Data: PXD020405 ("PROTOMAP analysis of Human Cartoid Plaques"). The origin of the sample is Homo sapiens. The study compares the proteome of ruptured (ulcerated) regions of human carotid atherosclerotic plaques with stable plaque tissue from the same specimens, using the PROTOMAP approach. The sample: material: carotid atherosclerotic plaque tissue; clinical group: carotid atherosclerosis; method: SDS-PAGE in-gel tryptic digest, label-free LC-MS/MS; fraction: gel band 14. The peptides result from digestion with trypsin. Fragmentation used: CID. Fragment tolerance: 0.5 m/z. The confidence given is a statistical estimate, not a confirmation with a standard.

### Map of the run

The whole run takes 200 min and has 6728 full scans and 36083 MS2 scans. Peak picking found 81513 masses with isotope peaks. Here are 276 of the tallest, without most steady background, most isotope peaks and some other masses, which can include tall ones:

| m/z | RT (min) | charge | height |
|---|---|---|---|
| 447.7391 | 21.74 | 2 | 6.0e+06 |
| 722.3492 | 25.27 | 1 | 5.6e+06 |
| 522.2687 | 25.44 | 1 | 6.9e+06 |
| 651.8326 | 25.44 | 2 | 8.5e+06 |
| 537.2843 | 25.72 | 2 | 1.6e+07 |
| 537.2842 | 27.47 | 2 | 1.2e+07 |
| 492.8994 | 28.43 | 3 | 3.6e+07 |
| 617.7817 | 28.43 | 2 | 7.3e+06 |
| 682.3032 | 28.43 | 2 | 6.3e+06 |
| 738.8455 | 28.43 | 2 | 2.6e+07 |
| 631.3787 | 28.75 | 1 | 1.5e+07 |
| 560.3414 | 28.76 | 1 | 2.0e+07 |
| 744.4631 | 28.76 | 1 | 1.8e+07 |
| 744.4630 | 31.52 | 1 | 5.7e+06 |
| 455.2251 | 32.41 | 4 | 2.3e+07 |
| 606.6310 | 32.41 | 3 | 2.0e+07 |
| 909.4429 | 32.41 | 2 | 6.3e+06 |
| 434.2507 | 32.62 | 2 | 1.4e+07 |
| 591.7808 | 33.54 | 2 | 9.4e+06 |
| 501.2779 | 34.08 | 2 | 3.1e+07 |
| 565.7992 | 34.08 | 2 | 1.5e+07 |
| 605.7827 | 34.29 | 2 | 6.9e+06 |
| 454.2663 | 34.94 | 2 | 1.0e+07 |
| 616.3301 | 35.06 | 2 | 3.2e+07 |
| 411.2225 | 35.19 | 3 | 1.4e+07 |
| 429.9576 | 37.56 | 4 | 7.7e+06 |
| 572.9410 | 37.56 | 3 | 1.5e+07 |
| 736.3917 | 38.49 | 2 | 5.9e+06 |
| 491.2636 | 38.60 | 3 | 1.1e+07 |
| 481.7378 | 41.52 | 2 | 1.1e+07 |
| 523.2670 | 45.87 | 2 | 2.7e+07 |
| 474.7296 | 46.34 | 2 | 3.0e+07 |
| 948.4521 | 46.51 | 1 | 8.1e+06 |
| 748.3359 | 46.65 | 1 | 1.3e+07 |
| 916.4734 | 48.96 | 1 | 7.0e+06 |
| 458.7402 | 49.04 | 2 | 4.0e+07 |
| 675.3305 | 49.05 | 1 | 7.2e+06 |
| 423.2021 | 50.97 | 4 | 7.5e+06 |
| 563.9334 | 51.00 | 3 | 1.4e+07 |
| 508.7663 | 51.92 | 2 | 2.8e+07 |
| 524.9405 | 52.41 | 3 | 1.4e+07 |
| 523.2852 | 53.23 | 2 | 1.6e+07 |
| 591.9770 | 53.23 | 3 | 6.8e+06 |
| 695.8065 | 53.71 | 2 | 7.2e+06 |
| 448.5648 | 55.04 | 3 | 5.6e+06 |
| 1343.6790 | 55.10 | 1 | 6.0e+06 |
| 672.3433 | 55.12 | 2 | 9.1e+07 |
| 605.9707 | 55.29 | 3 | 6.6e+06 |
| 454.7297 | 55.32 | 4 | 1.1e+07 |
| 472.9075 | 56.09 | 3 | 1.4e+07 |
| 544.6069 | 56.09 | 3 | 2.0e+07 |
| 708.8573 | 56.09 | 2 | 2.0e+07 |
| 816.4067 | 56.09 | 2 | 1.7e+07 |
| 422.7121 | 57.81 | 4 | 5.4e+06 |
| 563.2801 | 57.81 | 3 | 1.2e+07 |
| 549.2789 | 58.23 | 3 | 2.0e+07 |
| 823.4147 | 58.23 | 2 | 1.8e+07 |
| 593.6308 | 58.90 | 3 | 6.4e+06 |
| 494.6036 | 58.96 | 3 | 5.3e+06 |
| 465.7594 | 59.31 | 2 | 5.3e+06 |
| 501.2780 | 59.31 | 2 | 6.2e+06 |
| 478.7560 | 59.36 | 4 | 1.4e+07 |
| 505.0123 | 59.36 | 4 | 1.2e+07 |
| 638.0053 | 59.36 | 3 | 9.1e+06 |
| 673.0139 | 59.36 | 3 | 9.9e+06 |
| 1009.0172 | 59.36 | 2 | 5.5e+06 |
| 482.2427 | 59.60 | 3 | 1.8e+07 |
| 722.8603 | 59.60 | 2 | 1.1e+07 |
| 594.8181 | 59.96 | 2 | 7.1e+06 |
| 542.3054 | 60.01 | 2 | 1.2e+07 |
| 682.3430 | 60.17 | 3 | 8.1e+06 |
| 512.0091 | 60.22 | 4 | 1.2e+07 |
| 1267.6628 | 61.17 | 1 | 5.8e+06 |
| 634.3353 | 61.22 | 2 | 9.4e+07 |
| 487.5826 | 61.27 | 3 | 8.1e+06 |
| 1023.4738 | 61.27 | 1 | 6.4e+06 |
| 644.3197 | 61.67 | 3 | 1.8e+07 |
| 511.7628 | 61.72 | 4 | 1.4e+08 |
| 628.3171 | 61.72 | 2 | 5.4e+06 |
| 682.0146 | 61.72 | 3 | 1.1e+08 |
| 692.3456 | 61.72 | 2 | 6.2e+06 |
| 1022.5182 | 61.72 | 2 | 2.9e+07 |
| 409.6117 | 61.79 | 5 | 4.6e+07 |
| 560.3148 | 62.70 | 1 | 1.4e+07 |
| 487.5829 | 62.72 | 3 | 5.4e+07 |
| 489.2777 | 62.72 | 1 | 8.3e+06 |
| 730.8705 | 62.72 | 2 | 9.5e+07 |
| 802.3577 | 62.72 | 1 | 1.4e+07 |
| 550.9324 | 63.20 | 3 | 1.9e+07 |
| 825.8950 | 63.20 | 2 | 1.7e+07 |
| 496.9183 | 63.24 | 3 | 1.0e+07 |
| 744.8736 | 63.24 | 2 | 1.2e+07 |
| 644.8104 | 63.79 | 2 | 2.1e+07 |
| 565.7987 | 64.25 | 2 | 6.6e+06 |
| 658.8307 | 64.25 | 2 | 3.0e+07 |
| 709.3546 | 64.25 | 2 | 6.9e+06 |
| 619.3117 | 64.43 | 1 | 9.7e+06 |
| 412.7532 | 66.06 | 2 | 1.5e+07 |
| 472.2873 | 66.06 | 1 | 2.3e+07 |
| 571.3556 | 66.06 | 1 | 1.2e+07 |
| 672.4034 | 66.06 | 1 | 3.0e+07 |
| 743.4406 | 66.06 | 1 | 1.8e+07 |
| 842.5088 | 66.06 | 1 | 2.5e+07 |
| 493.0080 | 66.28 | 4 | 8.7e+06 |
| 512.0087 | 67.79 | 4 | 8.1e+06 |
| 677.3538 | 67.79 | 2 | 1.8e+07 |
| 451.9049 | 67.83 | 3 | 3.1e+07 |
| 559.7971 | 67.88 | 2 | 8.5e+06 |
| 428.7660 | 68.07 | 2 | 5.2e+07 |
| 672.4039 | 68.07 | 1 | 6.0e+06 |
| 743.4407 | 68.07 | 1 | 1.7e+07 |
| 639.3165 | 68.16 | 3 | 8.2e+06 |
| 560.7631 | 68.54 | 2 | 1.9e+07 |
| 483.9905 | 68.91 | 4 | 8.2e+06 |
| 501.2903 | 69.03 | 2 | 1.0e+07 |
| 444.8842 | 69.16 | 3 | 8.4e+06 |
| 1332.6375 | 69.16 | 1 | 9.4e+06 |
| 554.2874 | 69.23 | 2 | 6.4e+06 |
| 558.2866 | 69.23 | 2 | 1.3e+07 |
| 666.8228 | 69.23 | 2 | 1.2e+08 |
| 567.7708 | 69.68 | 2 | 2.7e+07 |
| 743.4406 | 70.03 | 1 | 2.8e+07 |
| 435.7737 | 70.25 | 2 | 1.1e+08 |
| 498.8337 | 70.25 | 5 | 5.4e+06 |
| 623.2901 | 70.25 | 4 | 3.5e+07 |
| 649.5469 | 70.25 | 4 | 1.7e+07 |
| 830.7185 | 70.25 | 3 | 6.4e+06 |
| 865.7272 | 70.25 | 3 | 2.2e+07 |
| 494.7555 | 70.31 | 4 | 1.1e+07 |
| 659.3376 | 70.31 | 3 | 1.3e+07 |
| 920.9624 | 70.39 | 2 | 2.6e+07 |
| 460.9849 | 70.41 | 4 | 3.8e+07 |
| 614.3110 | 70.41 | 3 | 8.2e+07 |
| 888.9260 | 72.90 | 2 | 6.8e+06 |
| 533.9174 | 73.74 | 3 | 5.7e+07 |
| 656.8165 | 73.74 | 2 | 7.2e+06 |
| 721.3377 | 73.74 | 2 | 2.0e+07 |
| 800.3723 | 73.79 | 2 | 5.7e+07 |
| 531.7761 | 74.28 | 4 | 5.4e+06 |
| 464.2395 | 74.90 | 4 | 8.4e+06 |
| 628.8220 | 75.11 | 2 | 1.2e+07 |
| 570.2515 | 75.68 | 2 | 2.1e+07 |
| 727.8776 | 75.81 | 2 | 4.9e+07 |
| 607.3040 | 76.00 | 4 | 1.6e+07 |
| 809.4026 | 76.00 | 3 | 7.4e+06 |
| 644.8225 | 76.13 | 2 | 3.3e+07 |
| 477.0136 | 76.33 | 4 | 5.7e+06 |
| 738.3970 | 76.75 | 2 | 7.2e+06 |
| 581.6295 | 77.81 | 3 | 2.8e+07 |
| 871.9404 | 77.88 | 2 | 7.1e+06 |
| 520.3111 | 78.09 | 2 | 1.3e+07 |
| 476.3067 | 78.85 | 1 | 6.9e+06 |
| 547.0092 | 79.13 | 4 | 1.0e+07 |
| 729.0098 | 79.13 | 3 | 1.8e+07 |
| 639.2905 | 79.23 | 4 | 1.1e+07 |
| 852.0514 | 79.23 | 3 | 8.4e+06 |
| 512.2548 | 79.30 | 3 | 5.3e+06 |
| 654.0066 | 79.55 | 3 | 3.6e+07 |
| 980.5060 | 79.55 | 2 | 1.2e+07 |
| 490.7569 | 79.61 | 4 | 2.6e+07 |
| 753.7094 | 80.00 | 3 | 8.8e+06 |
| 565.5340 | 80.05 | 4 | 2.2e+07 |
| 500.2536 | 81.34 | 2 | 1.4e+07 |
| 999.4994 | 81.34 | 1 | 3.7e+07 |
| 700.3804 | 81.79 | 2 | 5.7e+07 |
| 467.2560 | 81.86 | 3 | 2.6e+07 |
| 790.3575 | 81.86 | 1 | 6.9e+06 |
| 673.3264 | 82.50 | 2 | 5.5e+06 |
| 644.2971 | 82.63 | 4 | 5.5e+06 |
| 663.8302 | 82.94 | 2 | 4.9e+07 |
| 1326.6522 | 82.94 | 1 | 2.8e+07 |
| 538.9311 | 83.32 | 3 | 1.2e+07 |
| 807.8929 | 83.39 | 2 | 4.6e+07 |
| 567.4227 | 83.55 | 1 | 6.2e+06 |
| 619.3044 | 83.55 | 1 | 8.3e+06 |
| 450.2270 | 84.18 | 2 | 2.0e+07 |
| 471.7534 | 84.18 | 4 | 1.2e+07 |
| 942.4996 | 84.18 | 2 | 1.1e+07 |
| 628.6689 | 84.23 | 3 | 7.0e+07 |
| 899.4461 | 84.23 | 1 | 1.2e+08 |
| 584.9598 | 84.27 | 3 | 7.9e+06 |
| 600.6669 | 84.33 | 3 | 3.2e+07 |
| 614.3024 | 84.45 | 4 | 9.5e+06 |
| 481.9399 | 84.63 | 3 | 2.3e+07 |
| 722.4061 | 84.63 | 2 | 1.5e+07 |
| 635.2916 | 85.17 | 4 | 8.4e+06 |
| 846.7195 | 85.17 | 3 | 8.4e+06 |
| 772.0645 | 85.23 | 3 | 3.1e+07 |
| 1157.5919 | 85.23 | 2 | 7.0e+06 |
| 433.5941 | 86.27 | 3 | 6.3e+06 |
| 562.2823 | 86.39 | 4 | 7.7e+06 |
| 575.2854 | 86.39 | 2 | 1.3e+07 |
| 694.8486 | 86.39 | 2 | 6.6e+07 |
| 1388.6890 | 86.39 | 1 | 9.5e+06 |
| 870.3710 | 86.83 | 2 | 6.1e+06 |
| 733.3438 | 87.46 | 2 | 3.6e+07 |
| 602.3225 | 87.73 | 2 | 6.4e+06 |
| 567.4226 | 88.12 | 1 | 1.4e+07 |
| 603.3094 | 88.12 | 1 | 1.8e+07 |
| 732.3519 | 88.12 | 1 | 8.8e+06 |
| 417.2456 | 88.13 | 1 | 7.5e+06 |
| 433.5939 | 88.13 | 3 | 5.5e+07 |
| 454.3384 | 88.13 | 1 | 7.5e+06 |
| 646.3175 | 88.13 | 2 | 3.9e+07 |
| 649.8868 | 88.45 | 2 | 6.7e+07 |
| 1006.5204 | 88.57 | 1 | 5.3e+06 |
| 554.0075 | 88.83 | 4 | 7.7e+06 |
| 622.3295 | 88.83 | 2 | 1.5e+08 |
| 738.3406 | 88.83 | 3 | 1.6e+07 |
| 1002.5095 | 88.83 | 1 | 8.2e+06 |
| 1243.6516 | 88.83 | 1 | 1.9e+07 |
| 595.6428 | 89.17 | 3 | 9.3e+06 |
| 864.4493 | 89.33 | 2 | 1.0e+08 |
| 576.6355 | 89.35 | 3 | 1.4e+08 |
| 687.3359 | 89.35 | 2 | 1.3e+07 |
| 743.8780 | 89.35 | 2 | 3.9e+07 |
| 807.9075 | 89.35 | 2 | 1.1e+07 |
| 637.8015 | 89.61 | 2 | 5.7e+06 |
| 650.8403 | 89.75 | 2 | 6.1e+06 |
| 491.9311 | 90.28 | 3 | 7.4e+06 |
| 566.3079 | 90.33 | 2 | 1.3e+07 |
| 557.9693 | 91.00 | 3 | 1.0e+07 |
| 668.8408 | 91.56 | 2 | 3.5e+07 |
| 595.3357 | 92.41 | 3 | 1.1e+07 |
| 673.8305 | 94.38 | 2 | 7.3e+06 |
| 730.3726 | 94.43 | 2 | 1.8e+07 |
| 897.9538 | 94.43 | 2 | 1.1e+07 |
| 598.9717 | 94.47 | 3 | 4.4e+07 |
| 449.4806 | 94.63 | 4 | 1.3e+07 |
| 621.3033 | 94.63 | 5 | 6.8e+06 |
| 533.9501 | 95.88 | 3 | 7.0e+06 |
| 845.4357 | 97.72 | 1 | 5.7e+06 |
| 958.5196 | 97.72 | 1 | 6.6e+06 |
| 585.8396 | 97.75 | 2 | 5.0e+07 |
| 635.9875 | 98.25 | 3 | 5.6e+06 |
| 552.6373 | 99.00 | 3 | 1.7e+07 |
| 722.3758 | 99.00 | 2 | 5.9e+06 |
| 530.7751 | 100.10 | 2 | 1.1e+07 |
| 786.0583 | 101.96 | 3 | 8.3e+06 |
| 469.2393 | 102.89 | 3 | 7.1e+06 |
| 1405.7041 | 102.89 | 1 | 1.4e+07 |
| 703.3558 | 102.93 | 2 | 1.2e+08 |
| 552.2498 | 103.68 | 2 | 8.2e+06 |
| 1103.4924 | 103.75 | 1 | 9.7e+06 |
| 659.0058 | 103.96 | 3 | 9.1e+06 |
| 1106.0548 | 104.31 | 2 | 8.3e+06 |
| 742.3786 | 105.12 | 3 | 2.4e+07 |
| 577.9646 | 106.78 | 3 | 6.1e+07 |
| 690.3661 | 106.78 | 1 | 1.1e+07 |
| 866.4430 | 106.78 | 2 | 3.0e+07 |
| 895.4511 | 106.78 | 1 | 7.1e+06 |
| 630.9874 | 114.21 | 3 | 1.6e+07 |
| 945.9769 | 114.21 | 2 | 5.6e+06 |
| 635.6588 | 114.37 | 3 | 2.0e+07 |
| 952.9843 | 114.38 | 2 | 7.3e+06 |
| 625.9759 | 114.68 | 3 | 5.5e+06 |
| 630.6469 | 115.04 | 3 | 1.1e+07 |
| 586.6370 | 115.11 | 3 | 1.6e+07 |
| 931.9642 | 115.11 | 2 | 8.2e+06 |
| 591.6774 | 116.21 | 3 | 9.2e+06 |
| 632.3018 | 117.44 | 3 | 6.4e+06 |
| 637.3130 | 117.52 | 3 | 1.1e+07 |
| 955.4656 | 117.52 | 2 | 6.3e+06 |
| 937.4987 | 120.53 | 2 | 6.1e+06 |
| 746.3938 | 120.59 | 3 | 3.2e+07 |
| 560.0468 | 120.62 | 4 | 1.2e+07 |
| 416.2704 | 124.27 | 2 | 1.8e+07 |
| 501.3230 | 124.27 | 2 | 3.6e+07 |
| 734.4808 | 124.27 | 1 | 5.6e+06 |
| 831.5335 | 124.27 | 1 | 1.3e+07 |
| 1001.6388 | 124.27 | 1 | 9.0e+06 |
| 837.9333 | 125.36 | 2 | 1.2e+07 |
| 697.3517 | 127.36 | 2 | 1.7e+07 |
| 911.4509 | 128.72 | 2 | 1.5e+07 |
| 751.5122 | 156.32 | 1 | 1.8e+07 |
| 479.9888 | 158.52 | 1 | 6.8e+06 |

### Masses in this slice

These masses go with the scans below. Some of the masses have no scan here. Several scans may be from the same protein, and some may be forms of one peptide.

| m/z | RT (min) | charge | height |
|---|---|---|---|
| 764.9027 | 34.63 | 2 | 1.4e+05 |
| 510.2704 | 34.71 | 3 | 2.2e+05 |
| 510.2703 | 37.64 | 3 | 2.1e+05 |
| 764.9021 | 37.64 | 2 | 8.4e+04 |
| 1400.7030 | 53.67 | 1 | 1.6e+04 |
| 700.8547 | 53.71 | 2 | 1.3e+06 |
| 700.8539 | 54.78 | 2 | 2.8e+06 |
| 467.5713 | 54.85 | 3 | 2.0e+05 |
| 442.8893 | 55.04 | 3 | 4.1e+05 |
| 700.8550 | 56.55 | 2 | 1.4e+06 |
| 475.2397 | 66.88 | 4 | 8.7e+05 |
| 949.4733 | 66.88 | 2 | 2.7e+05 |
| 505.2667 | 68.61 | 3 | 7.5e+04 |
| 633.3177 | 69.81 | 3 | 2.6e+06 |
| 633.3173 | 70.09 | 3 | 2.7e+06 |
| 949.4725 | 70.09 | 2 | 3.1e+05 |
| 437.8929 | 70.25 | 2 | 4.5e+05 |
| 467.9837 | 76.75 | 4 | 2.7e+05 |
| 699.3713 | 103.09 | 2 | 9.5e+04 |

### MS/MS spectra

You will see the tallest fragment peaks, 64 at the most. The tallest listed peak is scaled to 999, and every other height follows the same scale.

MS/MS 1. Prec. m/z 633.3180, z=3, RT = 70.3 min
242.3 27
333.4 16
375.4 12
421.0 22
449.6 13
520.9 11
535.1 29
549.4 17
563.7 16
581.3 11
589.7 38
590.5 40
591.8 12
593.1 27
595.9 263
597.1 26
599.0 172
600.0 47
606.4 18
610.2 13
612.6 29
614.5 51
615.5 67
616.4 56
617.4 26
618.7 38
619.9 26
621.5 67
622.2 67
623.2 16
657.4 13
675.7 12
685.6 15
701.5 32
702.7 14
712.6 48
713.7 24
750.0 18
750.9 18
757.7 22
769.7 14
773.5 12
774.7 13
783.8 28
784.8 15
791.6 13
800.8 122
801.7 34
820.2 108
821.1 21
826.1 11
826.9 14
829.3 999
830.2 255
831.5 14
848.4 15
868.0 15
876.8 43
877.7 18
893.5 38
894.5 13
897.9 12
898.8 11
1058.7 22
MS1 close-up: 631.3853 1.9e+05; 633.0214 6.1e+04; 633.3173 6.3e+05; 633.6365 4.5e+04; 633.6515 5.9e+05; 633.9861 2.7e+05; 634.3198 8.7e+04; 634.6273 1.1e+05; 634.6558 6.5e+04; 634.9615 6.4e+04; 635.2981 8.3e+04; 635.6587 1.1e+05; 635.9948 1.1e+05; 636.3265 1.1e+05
Annotation: 712.6: y6 | 421.0: y7 2+ | 535.1: y9 2+ | 599.0: y10 2+ | 800.8: y13 2+ | 829.3: y14 2+ | 595.9: y15 3+ | 242.3: b2 | 701.5: b6 | 1058.7: b9 | 783.8: b13 2+ | 876.8: b15 2+ | 820.2: y14-H2O 2+ | 702.7: b6 13C | 713.7: y6 13C
Rank 1: LKGTED(+57.02)EVEKYSESVK 45% / LKGTE(+57.02)DEVEKYSESVK 15% / LKGTEDE(+57.02)VEKYSESVK 5% / LKGTEDEVE(+57.02)KYSESVK 5%
Source protein: Tropomyosin beta chain (TPM2, P07951), if the peptide is right

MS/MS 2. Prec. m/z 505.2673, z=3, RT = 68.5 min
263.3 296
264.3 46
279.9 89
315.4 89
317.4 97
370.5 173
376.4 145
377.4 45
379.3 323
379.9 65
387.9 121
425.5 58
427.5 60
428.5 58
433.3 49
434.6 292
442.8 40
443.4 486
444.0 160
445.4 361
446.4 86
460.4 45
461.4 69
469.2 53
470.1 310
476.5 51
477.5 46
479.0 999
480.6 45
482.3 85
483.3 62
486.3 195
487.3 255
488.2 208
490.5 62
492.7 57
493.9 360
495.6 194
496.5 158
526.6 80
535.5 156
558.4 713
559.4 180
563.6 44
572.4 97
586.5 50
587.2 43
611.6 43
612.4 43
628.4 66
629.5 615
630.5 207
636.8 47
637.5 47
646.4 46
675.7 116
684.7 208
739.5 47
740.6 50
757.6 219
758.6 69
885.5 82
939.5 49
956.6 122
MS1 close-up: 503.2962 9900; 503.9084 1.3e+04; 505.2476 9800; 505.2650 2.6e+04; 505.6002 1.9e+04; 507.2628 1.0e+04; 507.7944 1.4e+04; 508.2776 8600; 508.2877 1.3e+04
Annotation: 317.4: y2 | 445.4: y3 | 558.4: y4 | 279.9: y4 2+ | 572.4: y9 2+ | 956.6: b8 | 479.0: b8 2+ | 535.5: b9 2+ | 427.5: y3-H2O | 482.3: b4-H2O | 470.1: b8-H2O 2+ | 675.7: b11-H2O 2+ | 315.4: y5 2+ or b5 2+ | 370.5: b6-H2O 2+ or y6-H2O 2+ | 379.3: b6 2+ or y6 2+ | 434.6: b7-H2O 2+ or y7-H2O 2+ | 443.4: y7 2+ or b7 2+ | 629.5: y5 or b5 | 684.7: b11 2+ or y11-H2O 2+ | 757.6: y6 or b6 | 885.5: b7 or y7 | 446.4: y3 13C | 559.4: y4 13C
Rank 1: QLEEEQQALQK(+42.01)K 80% / QLEEEQQALQKK(+42.01) 5%
Source protein: Tropomyosin beta chain (TPM2, P07951)

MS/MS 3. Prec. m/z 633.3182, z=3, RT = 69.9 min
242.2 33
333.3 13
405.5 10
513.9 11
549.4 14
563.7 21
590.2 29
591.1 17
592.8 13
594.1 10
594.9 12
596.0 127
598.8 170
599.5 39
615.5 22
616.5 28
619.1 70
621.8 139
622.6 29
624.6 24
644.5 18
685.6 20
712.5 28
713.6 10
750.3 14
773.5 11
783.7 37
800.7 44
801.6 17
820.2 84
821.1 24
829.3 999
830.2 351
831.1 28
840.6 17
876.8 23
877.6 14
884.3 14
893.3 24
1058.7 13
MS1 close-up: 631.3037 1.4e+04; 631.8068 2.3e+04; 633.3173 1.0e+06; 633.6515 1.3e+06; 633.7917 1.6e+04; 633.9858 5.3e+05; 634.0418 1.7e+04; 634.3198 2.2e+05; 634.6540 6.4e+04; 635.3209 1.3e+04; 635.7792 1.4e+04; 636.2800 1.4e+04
Annotation: nothing assigned
Rank 1: not identified

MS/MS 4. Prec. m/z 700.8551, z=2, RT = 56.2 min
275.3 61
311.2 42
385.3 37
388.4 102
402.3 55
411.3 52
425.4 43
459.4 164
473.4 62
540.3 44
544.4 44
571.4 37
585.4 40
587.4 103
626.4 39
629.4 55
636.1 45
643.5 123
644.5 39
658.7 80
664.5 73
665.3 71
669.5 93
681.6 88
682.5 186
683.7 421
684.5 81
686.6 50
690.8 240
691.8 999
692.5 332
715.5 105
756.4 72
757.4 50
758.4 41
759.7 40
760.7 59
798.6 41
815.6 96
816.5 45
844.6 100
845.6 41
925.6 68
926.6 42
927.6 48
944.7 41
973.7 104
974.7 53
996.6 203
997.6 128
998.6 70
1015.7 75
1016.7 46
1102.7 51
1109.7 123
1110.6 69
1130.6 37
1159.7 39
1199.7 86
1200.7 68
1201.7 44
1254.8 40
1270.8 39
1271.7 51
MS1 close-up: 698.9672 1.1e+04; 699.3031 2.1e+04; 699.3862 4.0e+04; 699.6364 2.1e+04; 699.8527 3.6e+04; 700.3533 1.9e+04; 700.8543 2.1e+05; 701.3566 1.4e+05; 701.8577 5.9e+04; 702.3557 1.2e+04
Annotation: 275.3: y2 | 388.4: y3 | 459.4: y4 | 587.4: y5 | 715.5: y6 | 844.6: y7 | 973.7: y8 | 1159.7: y9 | 411.3: b3-NH3 | 540.3: b4-NH3 | 669.5: b5-NH3 | 925.6: b7-NH3 | 996.6: b8-NH3 | 1109.7: b9-NH3 | 691.8: precursor-H2O 2+ | 845.6: y7 13C | 926.6: b7-NH3 13C | 974.7: y8 13C | 997.6: b8-NH3 13C | 1110.6: b9-NH3 13C
Rank 1: QLE(+57.02)EEQQALQK 40% / (+57.02)-QLEEEQQALQK 30%
Source protein: Tropomyosin beta chain (TPM2, P07951), if the peptide is right

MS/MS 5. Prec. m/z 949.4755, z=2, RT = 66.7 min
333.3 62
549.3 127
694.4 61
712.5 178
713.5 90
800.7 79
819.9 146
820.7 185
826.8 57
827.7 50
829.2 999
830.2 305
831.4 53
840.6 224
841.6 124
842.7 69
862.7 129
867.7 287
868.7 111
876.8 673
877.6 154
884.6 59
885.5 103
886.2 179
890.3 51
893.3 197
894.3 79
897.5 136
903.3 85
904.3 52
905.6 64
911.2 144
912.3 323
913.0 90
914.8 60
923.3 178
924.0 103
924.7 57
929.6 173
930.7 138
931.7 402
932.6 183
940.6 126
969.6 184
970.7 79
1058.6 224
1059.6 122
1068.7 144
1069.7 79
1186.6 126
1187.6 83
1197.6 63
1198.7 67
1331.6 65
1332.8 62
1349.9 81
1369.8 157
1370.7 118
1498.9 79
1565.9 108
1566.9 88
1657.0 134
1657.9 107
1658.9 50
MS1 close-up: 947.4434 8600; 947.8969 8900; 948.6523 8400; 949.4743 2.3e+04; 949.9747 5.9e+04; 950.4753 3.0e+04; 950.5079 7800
Annotation: 333.3: y3 | 549.3: y5 | 712.5: y6 | 840.6: y7 | 969.6: y8 | 1068.7: y9 | 1197.6: y10 | 1369.8: y11 | 1498.9: y12 | 800.7: y13 2+ | 1657.0: y14 | 829.2: y14 2+ | 893.3: y15 2+ | 929.6: b8 | 1058.6: b9 | 1186.6: b10 | 1349.9: b11 | 1565.9: b13 | 876.8: b15 2+ | 694.4: y6-H2O | 1331.6: b11-H2O | 940.6: precursor-H2O 2+ | 713.5: y6 13C | 841.6: y7 13C | 970.7: y8 13C | 1059.6: b9 13C | 1069.7: y9 13C | 1187.6: b10 13C | 1370.7: y11 13C | 1566.9: b13 13C | 1657.9: y14 13C
Rank 1: LKGTED(+57.02)EVEKYSESVK 80% / LKGTE(+57.02)DEVEKYSESVK 5% / LKGTEDE(+57.02)VEKYSESVK 5%
Source protein: Tropomyosin beta chain (TPM2, P07951)

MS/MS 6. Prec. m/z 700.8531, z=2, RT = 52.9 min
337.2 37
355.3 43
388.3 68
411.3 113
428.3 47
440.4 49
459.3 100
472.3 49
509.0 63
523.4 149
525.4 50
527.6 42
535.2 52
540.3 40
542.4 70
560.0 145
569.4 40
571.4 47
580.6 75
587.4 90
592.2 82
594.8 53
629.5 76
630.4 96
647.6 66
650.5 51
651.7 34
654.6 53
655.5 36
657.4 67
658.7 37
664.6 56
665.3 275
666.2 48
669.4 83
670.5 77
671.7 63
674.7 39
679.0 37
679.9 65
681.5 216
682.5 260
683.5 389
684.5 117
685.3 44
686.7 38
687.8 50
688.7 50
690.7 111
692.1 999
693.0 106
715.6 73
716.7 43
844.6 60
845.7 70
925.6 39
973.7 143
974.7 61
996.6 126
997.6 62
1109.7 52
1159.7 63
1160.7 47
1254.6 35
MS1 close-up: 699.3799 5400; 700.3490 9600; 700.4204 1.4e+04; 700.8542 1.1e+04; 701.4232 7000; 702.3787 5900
Annotation: 388.3: y3 | 459.3: y4 | 587.4: y5 | 715.6: y6 | 844.6: y7 | 973.7: y8 | 1159.7: y9 | 428.3: b3 | 411.3: b3-NH3 | 540.3: b4-NH3 | 669.4: b5-NH3 | 996.6: b8-NH3 | 692.1: precursor-H2O 2+ | 716.7: y6 13C | 974.7: y8 13C | 997.6: b8-NH3 13C | 1160.7: y9 13C
Rank 1: QLE(+57.02)EEQQALQK 85%
Source protein: Tropomyosin beta chain (TPM2, P07951)

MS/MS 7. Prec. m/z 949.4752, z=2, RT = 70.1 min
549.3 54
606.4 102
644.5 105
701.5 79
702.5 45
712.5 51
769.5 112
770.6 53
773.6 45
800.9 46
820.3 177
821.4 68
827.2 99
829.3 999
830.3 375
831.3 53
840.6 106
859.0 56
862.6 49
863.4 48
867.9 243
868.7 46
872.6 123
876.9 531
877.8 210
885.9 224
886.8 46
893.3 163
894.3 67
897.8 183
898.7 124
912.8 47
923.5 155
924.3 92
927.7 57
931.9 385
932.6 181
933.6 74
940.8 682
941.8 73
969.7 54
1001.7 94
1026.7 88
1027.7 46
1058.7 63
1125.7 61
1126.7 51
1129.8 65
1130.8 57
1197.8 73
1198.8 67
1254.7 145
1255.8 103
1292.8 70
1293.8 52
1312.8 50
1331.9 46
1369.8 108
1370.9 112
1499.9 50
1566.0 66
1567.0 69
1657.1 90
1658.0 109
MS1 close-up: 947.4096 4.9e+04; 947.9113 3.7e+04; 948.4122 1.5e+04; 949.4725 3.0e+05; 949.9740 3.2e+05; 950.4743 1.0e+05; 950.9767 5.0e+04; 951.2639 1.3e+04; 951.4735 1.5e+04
Annotation: nothing assigned
Rank 1: not identified

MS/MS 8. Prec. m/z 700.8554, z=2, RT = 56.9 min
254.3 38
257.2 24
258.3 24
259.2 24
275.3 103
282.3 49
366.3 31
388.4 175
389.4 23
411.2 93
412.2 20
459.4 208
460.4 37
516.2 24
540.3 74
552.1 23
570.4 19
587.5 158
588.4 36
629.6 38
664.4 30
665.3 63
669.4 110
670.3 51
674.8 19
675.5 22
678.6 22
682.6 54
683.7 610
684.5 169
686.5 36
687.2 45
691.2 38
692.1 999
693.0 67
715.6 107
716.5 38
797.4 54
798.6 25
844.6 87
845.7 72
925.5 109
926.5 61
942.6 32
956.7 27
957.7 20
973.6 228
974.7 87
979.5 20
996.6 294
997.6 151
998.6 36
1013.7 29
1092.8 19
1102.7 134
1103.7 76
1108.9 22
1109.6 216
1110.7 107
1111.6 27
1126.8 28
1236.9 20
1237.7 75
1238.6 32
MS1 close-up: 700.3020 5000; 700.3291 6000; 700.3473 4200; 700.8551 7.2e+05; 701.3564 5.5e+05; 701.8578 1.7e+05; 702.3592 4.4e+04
Annotation: 275.3: y2 | 388.4: y3 | 459.4: y4 | 587.5: y5 | 715.6: y6 | 844.6: y7 | 973.6: y8 | 1102.7: y9 | 552.1: y9 2+ | 686.5: b5 | 942.6: b7 | 1013.7: b8 | 1126.8: b9 | 257.2: y2-H2O | 258.3: y2-NH3 | 570.4: y5-NH3 | 282.3: b2-NH3 | 411.2: b3-NH3 | 540.3: b4-NH3 | 669.4: b5-NH3 | 797.4: b6-NH3 | 925.5: b7-NH3 | 996.6: b8-NH3 | 1109.6: b9-NH3 | 1237.7: b10-NH3 | 692.1: precursor-H2O 2+ | 389.4: y3 13C | 412.2: b3-NH3 13C | 460.4: y4 13C | 588.4: y5 13C | 670.3: b5-NH3 13C | 716.5: y6 13C | 798.6: b6-NH3 13C | 926.5: b7-NH3 13C | 974.7: y8 13C | 997.6: b8-NH3 13C | 1103.7: y9 13C | 1110.7: b9-NH3 13C | 1238.6: b10-NH3 13C
Rank 1: (+57.02)-QLEEEQQALQK 25% / QLE(+57.02)EEQQALQK 5%
Source protein: Tropomyosin beta chain (TPM2, P07951), if the peptide is right

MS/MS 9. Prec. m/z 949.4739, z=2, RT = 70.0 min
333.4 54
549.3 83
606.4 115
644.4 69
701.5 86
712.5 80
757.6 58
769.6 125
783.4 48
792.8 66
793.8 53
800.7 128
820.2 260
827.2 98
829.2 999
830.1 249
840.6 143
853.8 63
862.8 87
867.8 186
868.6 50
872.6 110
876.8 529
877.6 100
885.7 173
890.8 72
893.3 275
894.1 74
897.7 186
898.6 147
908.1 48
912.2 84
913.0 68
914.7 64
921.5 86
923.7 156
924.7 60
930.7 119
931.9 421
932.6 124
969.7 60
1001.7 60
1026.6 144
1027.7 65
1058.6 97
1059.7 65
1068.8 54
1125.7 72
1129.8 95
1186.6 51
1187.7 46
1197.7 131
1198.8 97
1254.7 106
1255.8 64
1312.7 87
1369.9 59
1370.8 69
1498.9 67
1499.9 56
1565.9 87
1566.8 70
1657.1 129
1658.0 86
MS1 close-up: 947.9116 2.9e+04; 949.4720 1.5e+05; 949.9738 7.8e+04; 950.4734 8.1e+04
Annotation: 333.4: y3 | 549.3: y5 | 712.5: y6 | 840.6: y7 | 1026.6: y8 | 1125.7: y9 | 1254.7: y10 | 1369.9: y11 | 1498.9: y12 | 800.7: y13 2+ | 1657.1: y14 | 829.2: y14 2+ | 893.3: y15 2+ | 644.4: b6 | 872.6: b8 | 1058.6: b9 | 1186.6: b10 | 1565.9: b13 | 827.2: b14 2+ | 876.8: b15 2+ | 820.2: y14-H2O 2+ | 1027.7: y8 13C | 1059.7: b9 13C | 1187.7: b10 13C | 1255.8: y10 13C | 1499.9: y12 13C | 1566.8: b13 13C | 1658.0: y14 13C
Rank 1: LKGTEDEVE(+57.02)KYSESVK 30% / LKGTE(+57.02)DEVEKYSESVK 15% / LKGTED(+57.02)EVEKYSESVK 10% / LKGTEDEVEKYSE(+57.02)SVK 5%
Source protein: Tropomyosin beta chain (TPM2, P07951), if the peptide is right

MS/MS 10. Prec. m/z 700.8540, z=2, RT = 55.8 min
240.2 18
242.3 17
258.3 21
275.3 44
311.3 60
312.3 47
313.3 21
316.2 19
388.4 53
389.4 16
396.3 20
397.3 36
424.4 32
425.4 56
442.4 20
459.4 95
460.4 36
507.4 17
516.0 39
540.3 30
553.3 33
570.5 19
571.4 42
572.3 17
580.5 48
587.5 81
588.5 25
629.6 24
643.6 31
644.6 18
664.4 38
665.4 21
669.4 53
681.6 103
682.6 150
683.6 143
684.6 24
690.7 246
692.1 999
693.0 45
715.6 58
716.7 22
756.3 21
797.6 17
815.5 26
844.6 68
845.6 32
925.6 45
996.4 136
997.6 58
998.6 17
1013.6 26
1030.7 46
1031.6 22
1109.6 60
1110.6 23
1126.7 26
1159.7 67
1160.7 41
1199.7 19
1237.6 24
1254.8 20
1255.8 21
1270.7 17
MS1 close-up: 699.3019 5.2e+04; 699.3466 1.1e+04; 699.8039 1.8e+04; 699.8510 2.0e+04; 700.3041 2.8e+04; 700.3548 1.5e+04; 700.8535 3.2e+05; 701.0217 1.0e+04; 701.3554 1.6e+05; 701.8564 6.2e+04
The same precursor as scan 6, but 3 min later. A modification may sit on another residue here, which would move the fragments between the two sites. Recurring here: that scan's y3, y4, y5, y6, y7 and y9.
Annotation: 275.3: y2 | 388.4: y3 | 459.4: y4 | 587.5: y5 | 715.6: y6 | 844.6: y7 | 1030.7: y8 | 516.0: y8 2+ | 1159.7: y9 | 580.5: y9 2+ | 242.3: b2 | 1126.7: b9 | 258.3: y2-NH3 | 442.4: y4-NH3 | 1255.8: y10-NH3 | 540.3: b4-NH3 | 669.4: b5-NH3 | 925.6: b7-NH3 | 996.4: b8-NH3 | 1109.6: b9-NH3 | 1237.6: b10-NH3 | 692.1: precursor-H2O 2+ | 389.4: y3 13C | 460.4: y4 13C | 588.5: y5 13C | 716.7: y6 13C | 845.6: y7 13C | 997.6: b8-NH3 13C | 1031.6: y8 13C | 1110.6: b9-NH3 13C | 1160.7: y9 13C
Rank 1: QLEE(+57.02)EQQALQK 70% / QLE(+57.02)EEQQALQK 5%
Source protein: Tropomyosin beta chain (TPM2, P07951), if the peptide is right

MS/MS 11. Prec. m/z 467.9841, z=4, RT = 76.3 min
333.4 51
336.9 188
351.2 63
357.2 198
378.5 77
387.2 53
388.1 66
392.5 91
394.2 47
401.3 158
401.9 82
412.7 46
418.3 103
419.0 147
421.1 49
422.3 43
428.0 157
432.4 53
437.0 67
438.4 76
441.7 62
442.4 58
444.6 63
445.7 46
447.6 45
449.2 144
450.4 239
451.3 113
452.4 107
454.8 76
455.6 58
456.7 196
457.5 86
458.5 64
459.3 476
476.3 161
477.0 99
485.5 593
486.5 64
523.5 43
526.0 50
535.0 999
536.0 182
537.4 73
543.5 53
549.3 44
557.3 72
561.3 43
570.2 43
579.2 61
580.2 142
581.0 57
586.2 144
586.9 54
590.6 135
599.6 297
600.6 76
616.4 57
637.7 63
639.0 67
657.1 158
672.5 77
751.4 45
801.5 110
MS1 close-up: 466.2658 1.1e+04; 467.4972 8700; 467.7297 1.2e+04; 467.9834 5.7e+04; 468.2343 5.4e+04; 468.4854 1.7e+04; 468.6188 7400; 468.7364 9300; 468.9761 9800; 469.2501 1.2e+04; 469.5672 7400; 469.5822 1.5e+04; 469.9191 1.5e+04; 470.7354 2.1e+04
Annotation: 549.3: y5 | 485.5: y8 2+ | 535.0: y9 2+ | 599.6: y10 2+ | 657.1: y11 2+ | 557.3: b5 | 336.9: b6 2+ | 801.5: b7 | 401.3: b7 2+ | 357.2: y9 3+ or y6 2+
Rank 1: (+27.99)-LKGTEDEVEKYSESVK 80% / LKGT(+27.99)EDEVEKYSESVK 5%
Source protein: Tropomyosin beta chain (TPM2, P07951)

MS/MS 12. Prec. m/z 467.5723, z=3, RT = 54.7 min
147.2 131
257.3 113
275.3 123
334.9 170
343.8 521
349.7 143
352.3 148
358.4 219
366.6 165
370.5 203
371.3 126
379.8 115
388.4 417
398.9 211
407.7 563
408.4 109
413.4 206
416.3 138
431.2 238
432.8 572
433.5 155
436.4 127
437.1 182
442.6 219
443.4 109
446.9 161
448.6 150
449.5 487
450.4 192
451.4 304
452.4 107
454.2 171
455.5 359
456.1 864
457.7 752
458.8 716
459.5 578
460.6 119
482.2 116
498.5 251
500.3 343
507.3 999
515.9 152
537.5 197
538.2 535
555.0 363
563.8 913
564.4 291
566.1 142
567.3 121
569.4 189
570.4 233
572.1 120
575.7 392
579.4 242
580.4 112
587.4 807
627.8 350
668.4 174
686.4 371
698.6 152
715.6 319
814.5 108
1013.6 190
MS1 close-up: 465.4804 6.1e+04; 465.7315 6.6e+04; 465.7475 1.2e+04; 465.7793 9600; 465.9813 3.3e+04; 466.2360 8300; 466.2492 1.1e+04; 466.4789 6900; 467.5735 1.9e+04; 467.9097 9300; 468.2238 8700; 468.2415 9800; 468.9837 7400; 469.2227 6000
The same neutral mass as scan 6, in a different charge state, but 2 min later. A modification may sit on another residue here, which would move the fragments between the two sites. The peaks in common include that scan's y3, y4, y5 and y6.
Annotation: 147.2: y1 | 275.3: y2 | 388.4: y3 | 459.5: y4 | 587.4: y5 | 715.6: y6 | 358.4: y6 2+ | 451.4: y7 2+ | 515.9: y8 2+ | 500.3: b4 | 686.4: b5 | 343.8: b5 2+ | 814.5: b6 | 407.7: b6 2+ | 1013.6: b8 | 507.3: b8 2+ | 563.8: b9 2+ | 627.8: b10 2+ | 257.3: y2-H2O | 668.4: b5-H2O | 334.9: b5-H2O 2+ | 398.9: b6-H2O 2+ | 498.5: b8-H2O 2+ | 555.0: b9-H2O 2+ | 460.6: y4 13C
Rank 1: QLEEE(+57.02)QQALQK 90%
Source protein: Tropomyosin beta chain (TPM2, P07951)

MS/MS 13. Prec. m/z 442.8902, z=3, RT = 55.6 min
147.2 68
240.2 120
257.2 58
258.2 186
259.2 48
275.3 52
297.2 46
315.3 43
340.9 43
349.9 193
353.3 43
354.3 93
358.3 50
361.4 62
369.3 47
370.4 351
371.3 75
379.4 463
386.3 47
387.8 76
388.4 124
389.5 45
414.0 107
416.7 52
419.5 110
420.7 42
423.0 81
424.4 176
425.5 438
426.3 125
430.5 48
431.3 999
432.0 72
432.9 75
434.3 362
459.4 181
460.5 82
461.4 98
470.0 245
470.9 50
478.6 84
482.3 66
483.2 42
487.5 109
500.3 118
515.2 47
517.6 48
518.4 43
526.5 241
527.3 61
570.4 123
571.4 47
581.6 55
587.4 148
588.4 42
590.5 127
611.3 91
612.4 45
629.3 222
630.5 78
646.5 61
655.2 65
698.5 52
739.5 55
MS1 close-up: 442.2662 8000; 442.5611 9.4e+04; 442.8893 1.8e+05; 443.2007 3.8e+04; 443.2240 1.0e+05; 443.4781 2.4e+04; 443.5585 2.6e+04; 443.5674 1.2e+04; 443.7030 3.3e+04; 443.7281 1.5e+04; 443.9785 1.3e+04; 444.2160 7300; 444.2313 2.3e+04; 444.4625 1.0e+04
Relative to scan 6, the neutral mass is about 74.04 Da lighter. Recurring here: scan 6's y3, y4 and y5. Moved by the same mass: that scan's b3 to 354.3.
Annotation: 147.2: y1 | 275.3: y2 | 388.4: y3 | 459.4: y4 | 587.4: y5 | 358.3: y6 2+ | 423.0: y7 2+ | 487.5: y8 2+ | 354.3: b3 | 258.2: y2-NH3 | 461.4: b8-H2O 2+ | 370.4: y3-H2O or b6 2+ | 389.5: y3 13C | 588.4: y5 13C
Rank 1: (-17.03)-QLEEEQQALQK 99%
Source protein: Tropomyosin beta chain (TPM2, P07951)

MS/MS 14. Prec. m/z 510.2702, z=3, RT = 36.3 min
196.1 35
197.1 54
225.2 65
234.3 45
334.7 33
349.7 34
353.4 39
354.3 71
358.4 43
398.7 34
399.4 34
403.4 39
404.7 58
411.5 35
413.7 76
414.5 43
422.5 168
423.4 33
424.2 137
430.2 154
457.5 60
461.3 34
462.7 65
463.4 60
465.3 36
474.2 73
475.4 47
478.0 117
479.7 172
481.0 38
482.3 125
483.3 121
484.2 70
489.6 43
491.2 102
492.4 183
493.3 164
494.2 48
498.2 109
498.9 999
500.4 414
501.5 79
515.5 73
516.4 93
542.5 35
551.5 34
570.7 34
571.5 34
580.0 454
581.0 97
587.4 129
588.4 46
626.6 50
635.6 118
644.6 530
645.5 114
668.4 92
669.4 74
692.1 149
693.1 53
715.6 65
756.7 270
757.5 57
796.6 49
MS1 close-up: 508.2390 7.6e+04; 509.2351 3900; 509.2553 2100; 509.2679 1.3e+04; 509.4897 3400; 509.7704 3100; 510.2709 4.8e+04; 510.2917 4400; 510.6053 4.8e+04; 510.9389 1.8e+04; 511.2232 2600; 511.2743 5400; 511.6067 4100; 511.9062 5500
Relative to scan 12, the neutral mass is about 128.09 Da heavier. Shared peaks include that scan's b4. Shifted by that mass, divided by the ion's charge: scan 12's y2 to 403.4 (y3 here), y3 to 516.4 (y4 here), y4 to 587.4 (y5 here), y5 to 715.6 (y6 here), y6 2+ to 422.5 (y7 2+ here).
Annotation: 403.4: y3 | 516.4: y4 | 587.4: y5 | 715.6: y6 | 358.4: y6 2+ | 422.5: y7 2+ | 515.5: y8 2+ | 580.0: y9 2+ | 644.6: y10 2+ | 430.2: y10 3+ | 500.4: b4 | 482.3: b4-H2O | 668.4: b5-H2O | 692.1: b11 2+ or y11-H2O 2+ | 501.5: b4 13C | 588.4: y5 13C
Rank 1: QLEEE(+57.02)QQALQKK 85%
Source protein: Tropomyosin beta chain (TPM2, P07951)

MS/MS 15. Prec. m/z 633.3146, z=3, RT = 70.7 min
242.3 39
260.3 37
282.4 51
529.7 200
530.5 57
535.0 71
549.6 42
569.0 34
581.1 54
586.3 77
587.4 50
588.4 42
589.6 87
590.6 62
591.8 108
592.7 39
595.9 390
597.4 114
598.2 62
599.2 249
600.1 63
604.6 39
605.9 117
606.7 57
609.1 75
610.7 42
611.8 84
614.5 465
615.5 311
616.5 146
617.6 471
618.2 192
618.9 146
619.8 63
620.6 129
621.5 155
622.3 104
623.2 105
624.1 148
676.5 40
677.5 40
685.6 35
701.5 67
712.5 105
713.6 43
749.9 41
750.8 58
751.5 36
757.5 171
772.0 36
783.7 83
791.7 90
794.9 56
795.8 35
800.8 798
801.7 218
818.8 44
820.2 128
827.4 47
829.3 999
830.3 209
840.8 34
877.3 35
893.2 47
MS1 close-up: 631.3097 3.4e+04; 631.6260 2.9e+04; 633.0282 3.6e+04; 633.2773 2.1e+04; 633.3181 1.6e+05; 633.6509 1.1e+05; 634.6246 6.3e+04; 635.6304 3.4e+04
Annotation: 712.5: y6 | 599.2: y10 2+ | 749.9: y12 2+ | 800.8: y13 2+ | 829.3: y14 2+ | 595.9: y15 3+ | 242.3: b2 | 586.3: b5 | 701.5: b6 | 529.7: b9 2+ | 783.7: b13 2+ | 713.6: y6 13C
Rank 1: LKGTE(+57.02)DEVEKYSESVK 25% / LKGTED(+57.02)EVEKYSESVK 5%
Source protein: Tropomyosin beta chain (TPM2, P07951), if the peptide is right

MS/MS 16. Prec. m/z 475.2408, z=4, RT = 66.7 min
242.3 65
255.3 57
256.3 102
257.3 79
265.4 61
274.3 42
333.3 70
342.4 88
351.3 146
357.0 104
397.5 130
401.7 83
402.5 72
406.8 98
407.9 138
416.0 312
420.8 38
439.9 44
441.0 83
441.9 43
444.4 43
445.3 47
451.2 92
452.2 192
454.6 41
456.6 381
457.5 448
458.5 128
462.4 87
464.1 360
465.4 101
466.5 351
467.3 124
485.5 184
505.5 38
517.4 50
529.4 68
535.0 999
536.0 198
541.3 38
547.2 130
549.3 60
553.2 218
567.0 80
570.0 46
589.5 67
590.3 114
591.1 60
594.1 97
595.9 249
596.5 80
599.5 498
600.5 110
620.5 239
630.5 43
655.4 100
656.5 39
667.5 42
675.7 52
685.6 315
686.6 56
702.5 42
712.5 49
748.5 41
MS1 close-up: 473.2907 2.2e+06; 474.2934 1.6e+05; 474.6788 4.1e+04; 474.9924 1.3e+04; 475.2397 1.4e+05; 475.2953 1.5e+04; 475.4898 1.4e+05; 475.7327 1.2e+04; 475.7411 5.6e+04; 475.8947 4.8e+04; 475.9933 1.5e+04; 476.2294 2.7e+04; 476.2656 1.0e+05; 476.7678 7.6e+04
Annotation: 333.3: y3 | 462.4: y4 | 549.3: y5 | 485.5: y8 2+ | 535.0: y9 2+ | 599.5: y10 2+ | 685.6: y11 2+ | 457.5: y11 3+ | 553.2: y14 3+ | 595.9: y15 3+ | 242.3: b2 | 529.4: b5 | 416.0: b7 2+ | 465.4: b8 2+ | 594.1: b10 2+ | 357.0: y9 3+ or y6 2+
Rank 1: LKGTED(+57.02)EVEKYSESVK 65% / LKGTE(+57.02)DEVEKYSESVK 10% / LKGTEDE(+57.02)VEKYSESVK 5%
Source protein: Tropomyosin beta chain (TPM2, P07951)

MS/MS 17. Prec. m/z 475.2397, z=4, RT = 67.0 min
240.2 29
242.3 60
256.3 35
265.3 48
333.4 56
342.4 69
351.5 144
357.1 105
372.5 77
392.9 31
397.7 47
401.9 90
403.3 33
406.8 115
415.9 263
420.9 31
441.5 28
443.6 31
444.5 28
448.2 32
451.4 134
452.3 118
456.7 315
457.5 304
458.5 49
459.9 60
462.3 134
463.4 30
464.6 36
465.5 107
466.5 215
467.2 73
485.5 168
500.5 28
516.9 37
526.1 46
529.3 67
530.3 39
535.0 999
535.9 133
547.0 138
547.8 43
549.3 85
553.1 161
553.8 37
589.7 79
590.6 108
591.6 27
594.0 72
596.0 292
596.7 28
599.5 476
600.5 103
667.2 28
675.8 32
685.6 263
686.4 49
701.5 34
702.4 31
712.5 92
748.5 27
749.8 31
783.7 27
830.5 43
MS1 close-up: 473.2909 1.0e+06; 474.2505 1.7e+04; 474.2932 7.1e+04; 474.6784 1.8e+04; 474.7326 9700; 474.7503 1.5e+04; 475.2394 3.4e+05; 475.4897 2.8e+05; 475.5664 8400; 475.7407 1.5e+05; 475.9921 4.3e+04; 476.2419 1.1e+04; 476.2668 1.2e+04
Annotation: 462.3: y4 | 549.3: y5 | 712.5: y6 | 485.5: y8 2+ | 535.0: y9 2+ | 599.5: y10 2+ | 685.6: y11 2+ | 749.8: y12 2+ | 553.1: y14 3+ | 596.0: y15 3+ | 242.3: b2 | 529.3: b5 | 701.5: b6 | 830.5: b7 | 415.9: b7 2+ | 465.5: b8 2+ | 357.1: y9 3+ or y6 2+ | 456.7: b8-H2O 2+ or b8-NH3 2+ | 463.4: y4 13C
Rank 1: LKGTED(+57.02)EVEKYSESVK 75% / LKGTEDE(+57.02)VEKYSESVK 5% / LKGTE(+57.02)DEVEKYSESVK 5%
Source protein: Tropomyosin beta chain (TPM2, P07951)

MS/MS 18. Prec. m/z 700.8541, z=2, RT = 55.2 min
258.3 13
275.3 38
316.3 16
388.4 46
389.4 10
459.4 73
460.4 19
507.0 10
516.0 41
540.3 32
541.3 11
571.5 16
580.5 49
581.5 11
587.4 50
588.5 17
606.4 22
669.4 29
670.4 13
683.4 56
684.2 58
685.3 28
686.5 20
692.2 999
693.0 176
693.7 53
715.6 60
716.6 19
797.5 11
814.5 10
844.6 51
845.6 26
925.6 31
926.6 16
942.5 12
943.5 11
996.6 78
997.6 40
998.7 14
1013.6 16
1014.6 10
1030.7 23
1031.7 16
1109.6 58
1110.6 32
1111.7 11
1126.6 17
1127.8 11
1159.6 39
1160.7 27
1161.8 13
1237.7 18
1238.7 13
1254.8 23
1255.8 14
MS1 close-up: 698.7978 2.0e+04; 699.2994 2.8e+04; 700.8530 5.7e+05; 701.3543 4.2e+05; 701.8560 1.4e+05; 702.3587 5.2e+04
The same neutral mass as scan 12, in a different charge state. A modification may sit on another residue here, which would move the fragments between the two sites. The peaks in common include scan 12's b5, b6, y2, y3, y4, y5, y6 and y8 2+.
Annotation: 275.3: y2 | 388.4: y3 | 459.4: y4 | 587.4: y5 | 715.6: y6 | 844.6: y7 | 1030.7: y8 | 516.0: y8 2+ | 1159.6: y9 | 580.5: y9 2+ | 686.5: b5 | 814.5: b6 | 942.5: b7 | 1126.6: b9 | 540.3: b4-NH3 | 669.4: b5-NH3 | 925.6: b7-NH3 | 996.6: b8-NH3 | 1109.6: b9-NH3 | 692.2: precursor-H2O 2+ | 389.4: y3 13C | 460.4: y4 13C | 541.3: b4-NH3 13C | 588.5: y5 13C | 670.4: b5-NH3 13C | 716.6: y6 13C | 845.6: y7 13C | 926.6: b7-NH3 13C | 997.6: b8-NH3 13C | 1031.7: y8 13C | 1110.6: b9-NH3 13C | 1127.8: b9 13C | 1160.7: y9 13C
Rank 1: QLEE(+57.02)EQQALQK 65% / QLE(+57.02)EEQQALQK 10%
Source protein: Tropomyosin beta chain (TPM2, P07951), if the peptide is right

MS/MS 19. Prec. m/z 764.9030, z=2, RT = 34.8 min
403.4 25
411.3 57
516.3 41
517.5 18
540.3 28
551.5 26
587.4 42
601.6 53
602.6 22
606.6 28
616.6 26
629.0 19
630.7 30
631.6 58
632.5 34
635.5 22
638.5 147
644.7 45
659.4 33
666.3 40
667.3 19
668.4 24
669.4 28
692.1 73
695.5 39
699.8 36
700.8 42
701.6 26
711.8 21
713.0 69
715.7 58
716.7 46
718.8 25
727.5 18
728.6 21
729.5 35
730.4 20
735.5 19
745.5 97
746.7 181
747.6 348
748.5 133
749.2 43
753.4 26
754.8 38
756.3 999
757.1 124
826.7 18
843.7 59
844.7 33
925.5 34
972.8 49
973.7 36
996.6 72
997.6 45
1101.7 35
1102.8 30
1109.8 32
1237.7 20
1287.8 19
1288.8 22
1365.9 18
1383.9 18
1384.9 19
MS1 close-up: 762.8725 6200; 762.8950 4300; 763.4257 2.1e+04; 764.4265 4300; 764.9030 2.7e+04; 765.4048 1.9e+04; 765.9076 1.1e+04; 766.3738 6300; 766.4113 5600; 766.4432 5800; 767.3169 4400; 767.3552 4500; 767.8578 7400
Same neutral mass as scan 14, in a different charge state. A modification may sit on another residue here, which would move the fragments between the two sites. Recurring here: that scan's y3, y5 and y6.
Annotation: 403.4: y3 | 587.4: y5 | 715.7: y6 | 843.7: y7 | 972.8: y8 | 1101.7: y9 | 551.5: y9 2+ | 411.3: b3-NH3 | 540.3: b4-NH3 | 668.4: b5-H2O | 669.4: b5-NH3 | 925.5: b7-NH3 | 996.6: b8-NH3 | 1109.8: b9-NH3 | 1237.7: b10-NH3 | 1365.9: b11-NH3 | 756.3: precursor-H2O 2+ | 844.7: y7 13C | 973.7: y8 13C | 997.6: b8-NH3 13C | 1102.8: y9 13C
Rank 1: QLE(+57.02)EEQQALQKK 85%
Source protein: Tropomyosin beta chain (TPM2, P07951)

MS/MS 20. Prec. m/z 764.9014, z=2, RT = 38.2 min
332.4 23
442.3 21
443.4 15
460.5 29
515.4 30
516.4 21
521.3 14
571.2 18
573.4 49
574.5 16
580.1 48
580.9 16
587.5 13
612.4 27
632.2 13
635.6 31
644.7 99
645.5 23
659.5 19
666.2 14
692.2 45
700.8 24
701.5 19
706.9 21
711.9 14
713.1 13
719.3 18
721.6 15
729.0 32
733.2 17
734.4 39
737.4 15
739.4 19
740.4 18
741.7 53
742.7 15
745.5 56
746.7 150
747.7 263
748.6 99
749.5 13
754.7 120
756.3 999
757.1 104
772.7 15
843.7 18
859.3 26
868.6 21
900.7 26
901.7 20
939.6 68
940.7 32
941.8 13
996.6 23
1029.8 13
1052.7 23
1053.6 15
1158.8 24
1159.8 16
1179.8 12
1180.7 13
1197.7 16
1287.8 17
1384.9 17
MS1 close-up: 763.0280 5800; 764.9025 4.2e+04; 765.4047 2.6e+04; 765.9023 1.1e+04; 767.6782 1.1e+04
Annotation: 332.4: y2 | 460.5: y3 | 573.4: y4 | 900.7: y7 | 515.4: y8 2+ | 1158.8: y9 | 580.1: y9 2+ | 754.7: y6-H2O | 635.6: y10-H2O 2+ | 612.4: b5-NH3 | 868.6: b7-NH3 | 939.6: b8-NH3 | 1052.7: b9-NH3 | 644.7: y5 or y10 2+ | 756.3: precursor-H2O 2+ | 574.5: y4 13C | 940.7: b8-NH3 13C | 1053.6: b9-NH3 13C | 1159.8: y9 13C
Rank 1: QLEEEQQALQK(+57.02)K 70%
Source protein: Tropomyosin beta chain (TPM2, P07951), if the peptide is right

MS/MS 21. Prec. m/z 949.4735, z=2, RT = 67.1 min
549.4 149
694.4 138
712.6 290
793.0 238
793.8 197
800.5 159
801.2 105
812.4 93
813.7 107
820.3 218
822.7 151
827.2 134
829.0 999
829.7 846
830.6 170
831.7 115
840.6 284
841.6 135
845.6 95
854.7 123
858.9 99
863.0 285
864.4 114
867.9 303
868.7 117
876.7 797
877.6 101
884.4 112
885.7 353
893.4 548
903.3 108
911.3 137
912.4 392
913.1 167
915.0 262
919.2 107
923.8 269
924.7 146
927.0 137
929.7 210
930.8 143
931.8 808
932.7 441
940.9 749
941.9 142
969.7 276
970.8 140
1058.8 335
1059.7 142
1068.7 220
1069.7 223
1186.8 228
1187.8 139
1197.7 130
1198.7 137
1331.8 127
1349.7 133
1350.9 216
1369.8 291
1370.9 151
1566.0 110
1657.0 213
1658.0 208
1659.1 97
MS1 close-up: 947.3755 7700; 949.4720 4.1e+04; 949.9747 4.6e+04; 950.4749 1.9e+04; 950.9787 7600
Annotation: 549.4: y5 | 712.6: y6 | 840.6: y7 | 969.7: y8 | 1068.7: y9 | 1197.7: y10 | 1369.8: y11 | 1657.0: y14 | 829.0: y14 2+ | 893.4: y15 2+ | 929.7: b8 | 1058.8: b9 | 1186.8: b10 | 1349.7: b11 | 1566.0: b13 | 827.2: b14 2+ | 876.7: b15 2+ | 694.4: y6-H2O | 822.7: y7-H2O | 813.7: b7-NH3 | 1331.8: b11-H2O | 940.9: precursor-H2O 2+ | 841.6: y7 13C | 930.8: b8 13C | 970.8: y8 13C | 1059.7: b9 13C | 1187.8: b10 13C | 1370.9: y11 13C | 1658.0: y14 13C
Rank 1: LKGTED(+57.02)EVEKYSESVK 65% / LKGTE(+57.02)DEVEKYSESVK 5%
Source protein: Tropomyosin beta chain (TPM2, P07951), if the peptide is right

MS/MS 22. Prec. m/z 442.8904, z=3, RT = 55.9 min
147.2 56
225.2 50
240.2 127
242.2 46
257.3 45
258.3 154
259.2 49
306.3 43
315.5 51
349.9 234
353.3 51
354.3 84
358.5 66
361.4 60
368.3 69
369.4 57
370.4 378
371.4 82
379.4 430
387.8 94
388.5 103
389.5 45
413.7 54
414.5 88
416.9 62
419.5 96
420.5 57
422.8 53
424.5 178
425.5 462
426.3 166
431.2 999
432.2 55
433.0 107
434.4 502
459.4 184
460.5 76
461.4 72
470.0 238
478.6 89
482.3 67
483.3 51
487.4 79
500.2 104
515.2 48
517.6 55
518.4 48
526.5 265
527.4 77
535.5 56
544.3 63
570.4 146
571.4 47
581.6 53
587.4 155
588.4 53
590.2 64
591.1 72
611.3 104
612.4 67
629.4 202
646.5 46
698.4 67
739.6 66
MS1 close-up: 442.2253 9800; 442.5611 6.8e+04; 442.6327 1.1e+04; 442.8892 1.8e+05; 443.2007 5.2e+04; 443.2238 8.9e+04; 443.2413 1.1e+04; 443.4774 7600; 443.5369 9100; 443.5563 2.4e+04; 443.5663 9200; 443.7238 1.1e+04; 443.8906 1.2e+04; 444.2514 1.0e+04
Same precursor as scan 13 and at about the same time. Recurring here: that scan's b3, y1, y3, y4, y5, y7 2+ and y8 2+.
Annotation: 147.2: y1 | 388.5: y3 | 459.4: y4 | 587.4: y5 | 422.8: y7 2+ | 487.4: y8 2+ | 225.2: b2 | 354.3: b3 | 258.3: y2-NH3 | 570.4: y5-NH3 | 370.4: y3-H2O or b6 2+ | 460.5: y4 13C | 571.4: y5-NH3 13C | 588.4: y5 13C
Rank 1: (-17.03)-QLEEEQQALQK 99%
Source protein: Tropomyosin beta chain (TPM2, P07951)

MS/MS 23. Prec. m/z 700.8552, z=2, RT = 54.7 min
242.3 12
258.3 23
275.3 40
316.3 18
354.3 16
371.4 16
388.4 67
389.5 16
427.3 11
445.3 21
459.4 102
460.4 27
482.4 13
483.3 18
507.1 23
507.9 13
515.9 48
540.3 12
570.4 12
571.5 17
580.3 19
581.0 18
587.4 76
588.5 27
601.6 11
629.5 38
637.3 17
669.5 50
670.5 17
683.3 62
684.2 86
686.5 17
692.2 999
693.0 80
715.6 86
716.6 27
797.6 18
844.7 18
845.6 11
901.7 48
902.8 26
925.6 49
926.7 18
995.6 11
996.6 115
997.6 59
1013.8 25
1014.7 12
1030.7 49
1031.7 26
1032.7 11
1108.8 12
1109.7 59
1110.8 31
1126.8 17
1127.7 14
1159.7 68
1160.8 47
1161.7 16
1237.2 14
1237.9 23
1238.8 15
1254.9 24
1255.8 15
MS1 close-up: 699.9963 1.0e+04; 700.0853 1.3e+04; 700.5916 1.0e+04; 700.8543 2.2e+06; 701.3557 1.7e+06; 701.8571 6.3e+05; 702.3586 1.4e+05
Same neutral mass as scan 12, at another charge and at about the same time. Shared peaks include that scan's y2, y3, y4, y5, y6 and y8 2+.
Annotation: 275.3: y2 | 388.4: y3 | 459.4: y4 | 587.4: y5 | 715.6: y6 | 901.7: y7 | 1030.7: y8 | 515.9: y8 2+ | 1159.7: y9 | 258.3: y2-NH3 | 669.5: b5-NH3 | 925.6: b7-NH3 | 996.6: b8-NH3 | 1109.7: b9-NH3 | 692.2: precursor-H2O 2+ | 389.5: y3 13C | 460.4: y4 13C | 588.5: y5 13C | 670.5: b5-NH3 13C | 716.6: y6 13C | 902.8: y7 13C | 926.7: b7-NH3 13C | 997.6: b8-NH3 13C | 1031.7: y8 13C | 1110.8: b9-NH3 13C | 1160.8: y9 13C
Rank 1: QLEEE(+57.02)QQALQK 70% / QLEE(+57.02)EQQALQK 5%
Source protein: Tropomyosin beta chain (TPM2, P07951), if the peptide is right

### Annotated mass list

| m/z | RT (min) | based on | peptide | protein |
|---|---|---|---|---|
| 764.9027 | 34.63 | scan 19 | QLE(+57.02)EEQQALQKK | TPM2 |
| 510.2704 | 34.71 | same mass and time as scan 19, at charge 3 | QLE(+57.02)EEQQALQKK | TPM2 |
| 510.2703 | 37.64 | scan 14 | QLEEE(+57.02)QQALQKK | TPM2 |
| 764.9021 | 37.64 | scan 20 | QLEEEQQALQK(+57.02)K (uncertain) | TPM2, if the peptide is right |
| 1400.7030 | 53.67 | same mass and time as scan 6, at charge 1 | QLE(+57.02)EEQQALQK | TPM2 |
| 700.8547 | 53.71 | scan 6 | QLE(+57.02)EEQQALQK | TPM2 |
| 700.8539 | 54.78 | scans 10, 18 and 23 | QLEEE(+57.02)QQALQK (uncertain) | TPM2, if the peptide is right |
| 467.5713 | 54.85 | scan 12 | QLEEE(+57.02)QQALQK | TPM2 |
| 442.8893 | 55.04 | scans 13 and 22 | (-17.03)-QLEEEQQALQK | TPM2 |
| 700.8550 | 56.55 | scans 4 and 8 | QLE(+57.02)EEQQALQK (only a guess) | TPM2, if the peptide is right |
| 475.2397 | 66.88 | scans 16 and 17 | LKGTED(+57.02)EVEKYSESVK (site uncertain) | TPM2 |
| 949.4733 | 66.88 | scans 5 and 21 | LKGTED(+57.02)EVEKYSESVK (site uncertain) | TPM2 |
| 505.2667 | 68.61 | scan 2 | QLEEEQQALQK(+42.01)K (site uncertain) | TPM2 |
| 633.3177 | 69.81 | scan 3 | not assigned | - |
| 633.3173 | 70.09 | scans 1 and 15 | LKGTED(+57.02)EVEKYSESVK (only a guess) | TPM2, if the peptide is right |
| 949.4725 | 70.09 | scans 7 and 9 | LKGTEDEVE(+57.02)KYSESVK (only a guess) | TPM2, if the peptide is right |
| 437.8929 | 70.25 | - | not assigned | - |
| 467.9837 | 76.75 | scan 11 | (+27.99)-LKGTEDEVEKYSESVK (site uncertain) | TPM2 |
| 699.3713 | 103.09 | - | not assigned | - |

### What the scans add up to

- Scans 2, 5, 6, 11, 12, 13, 14, 16, 17, 19 and 22: 3 peptides of Tropomyosin beta chain (TPM2, P07951). These scans cover residues 38-65 of its 284 residues. Scans 1, 4, 8, 9, 10, 15, 18, 20, 21 and 23 may belong here too.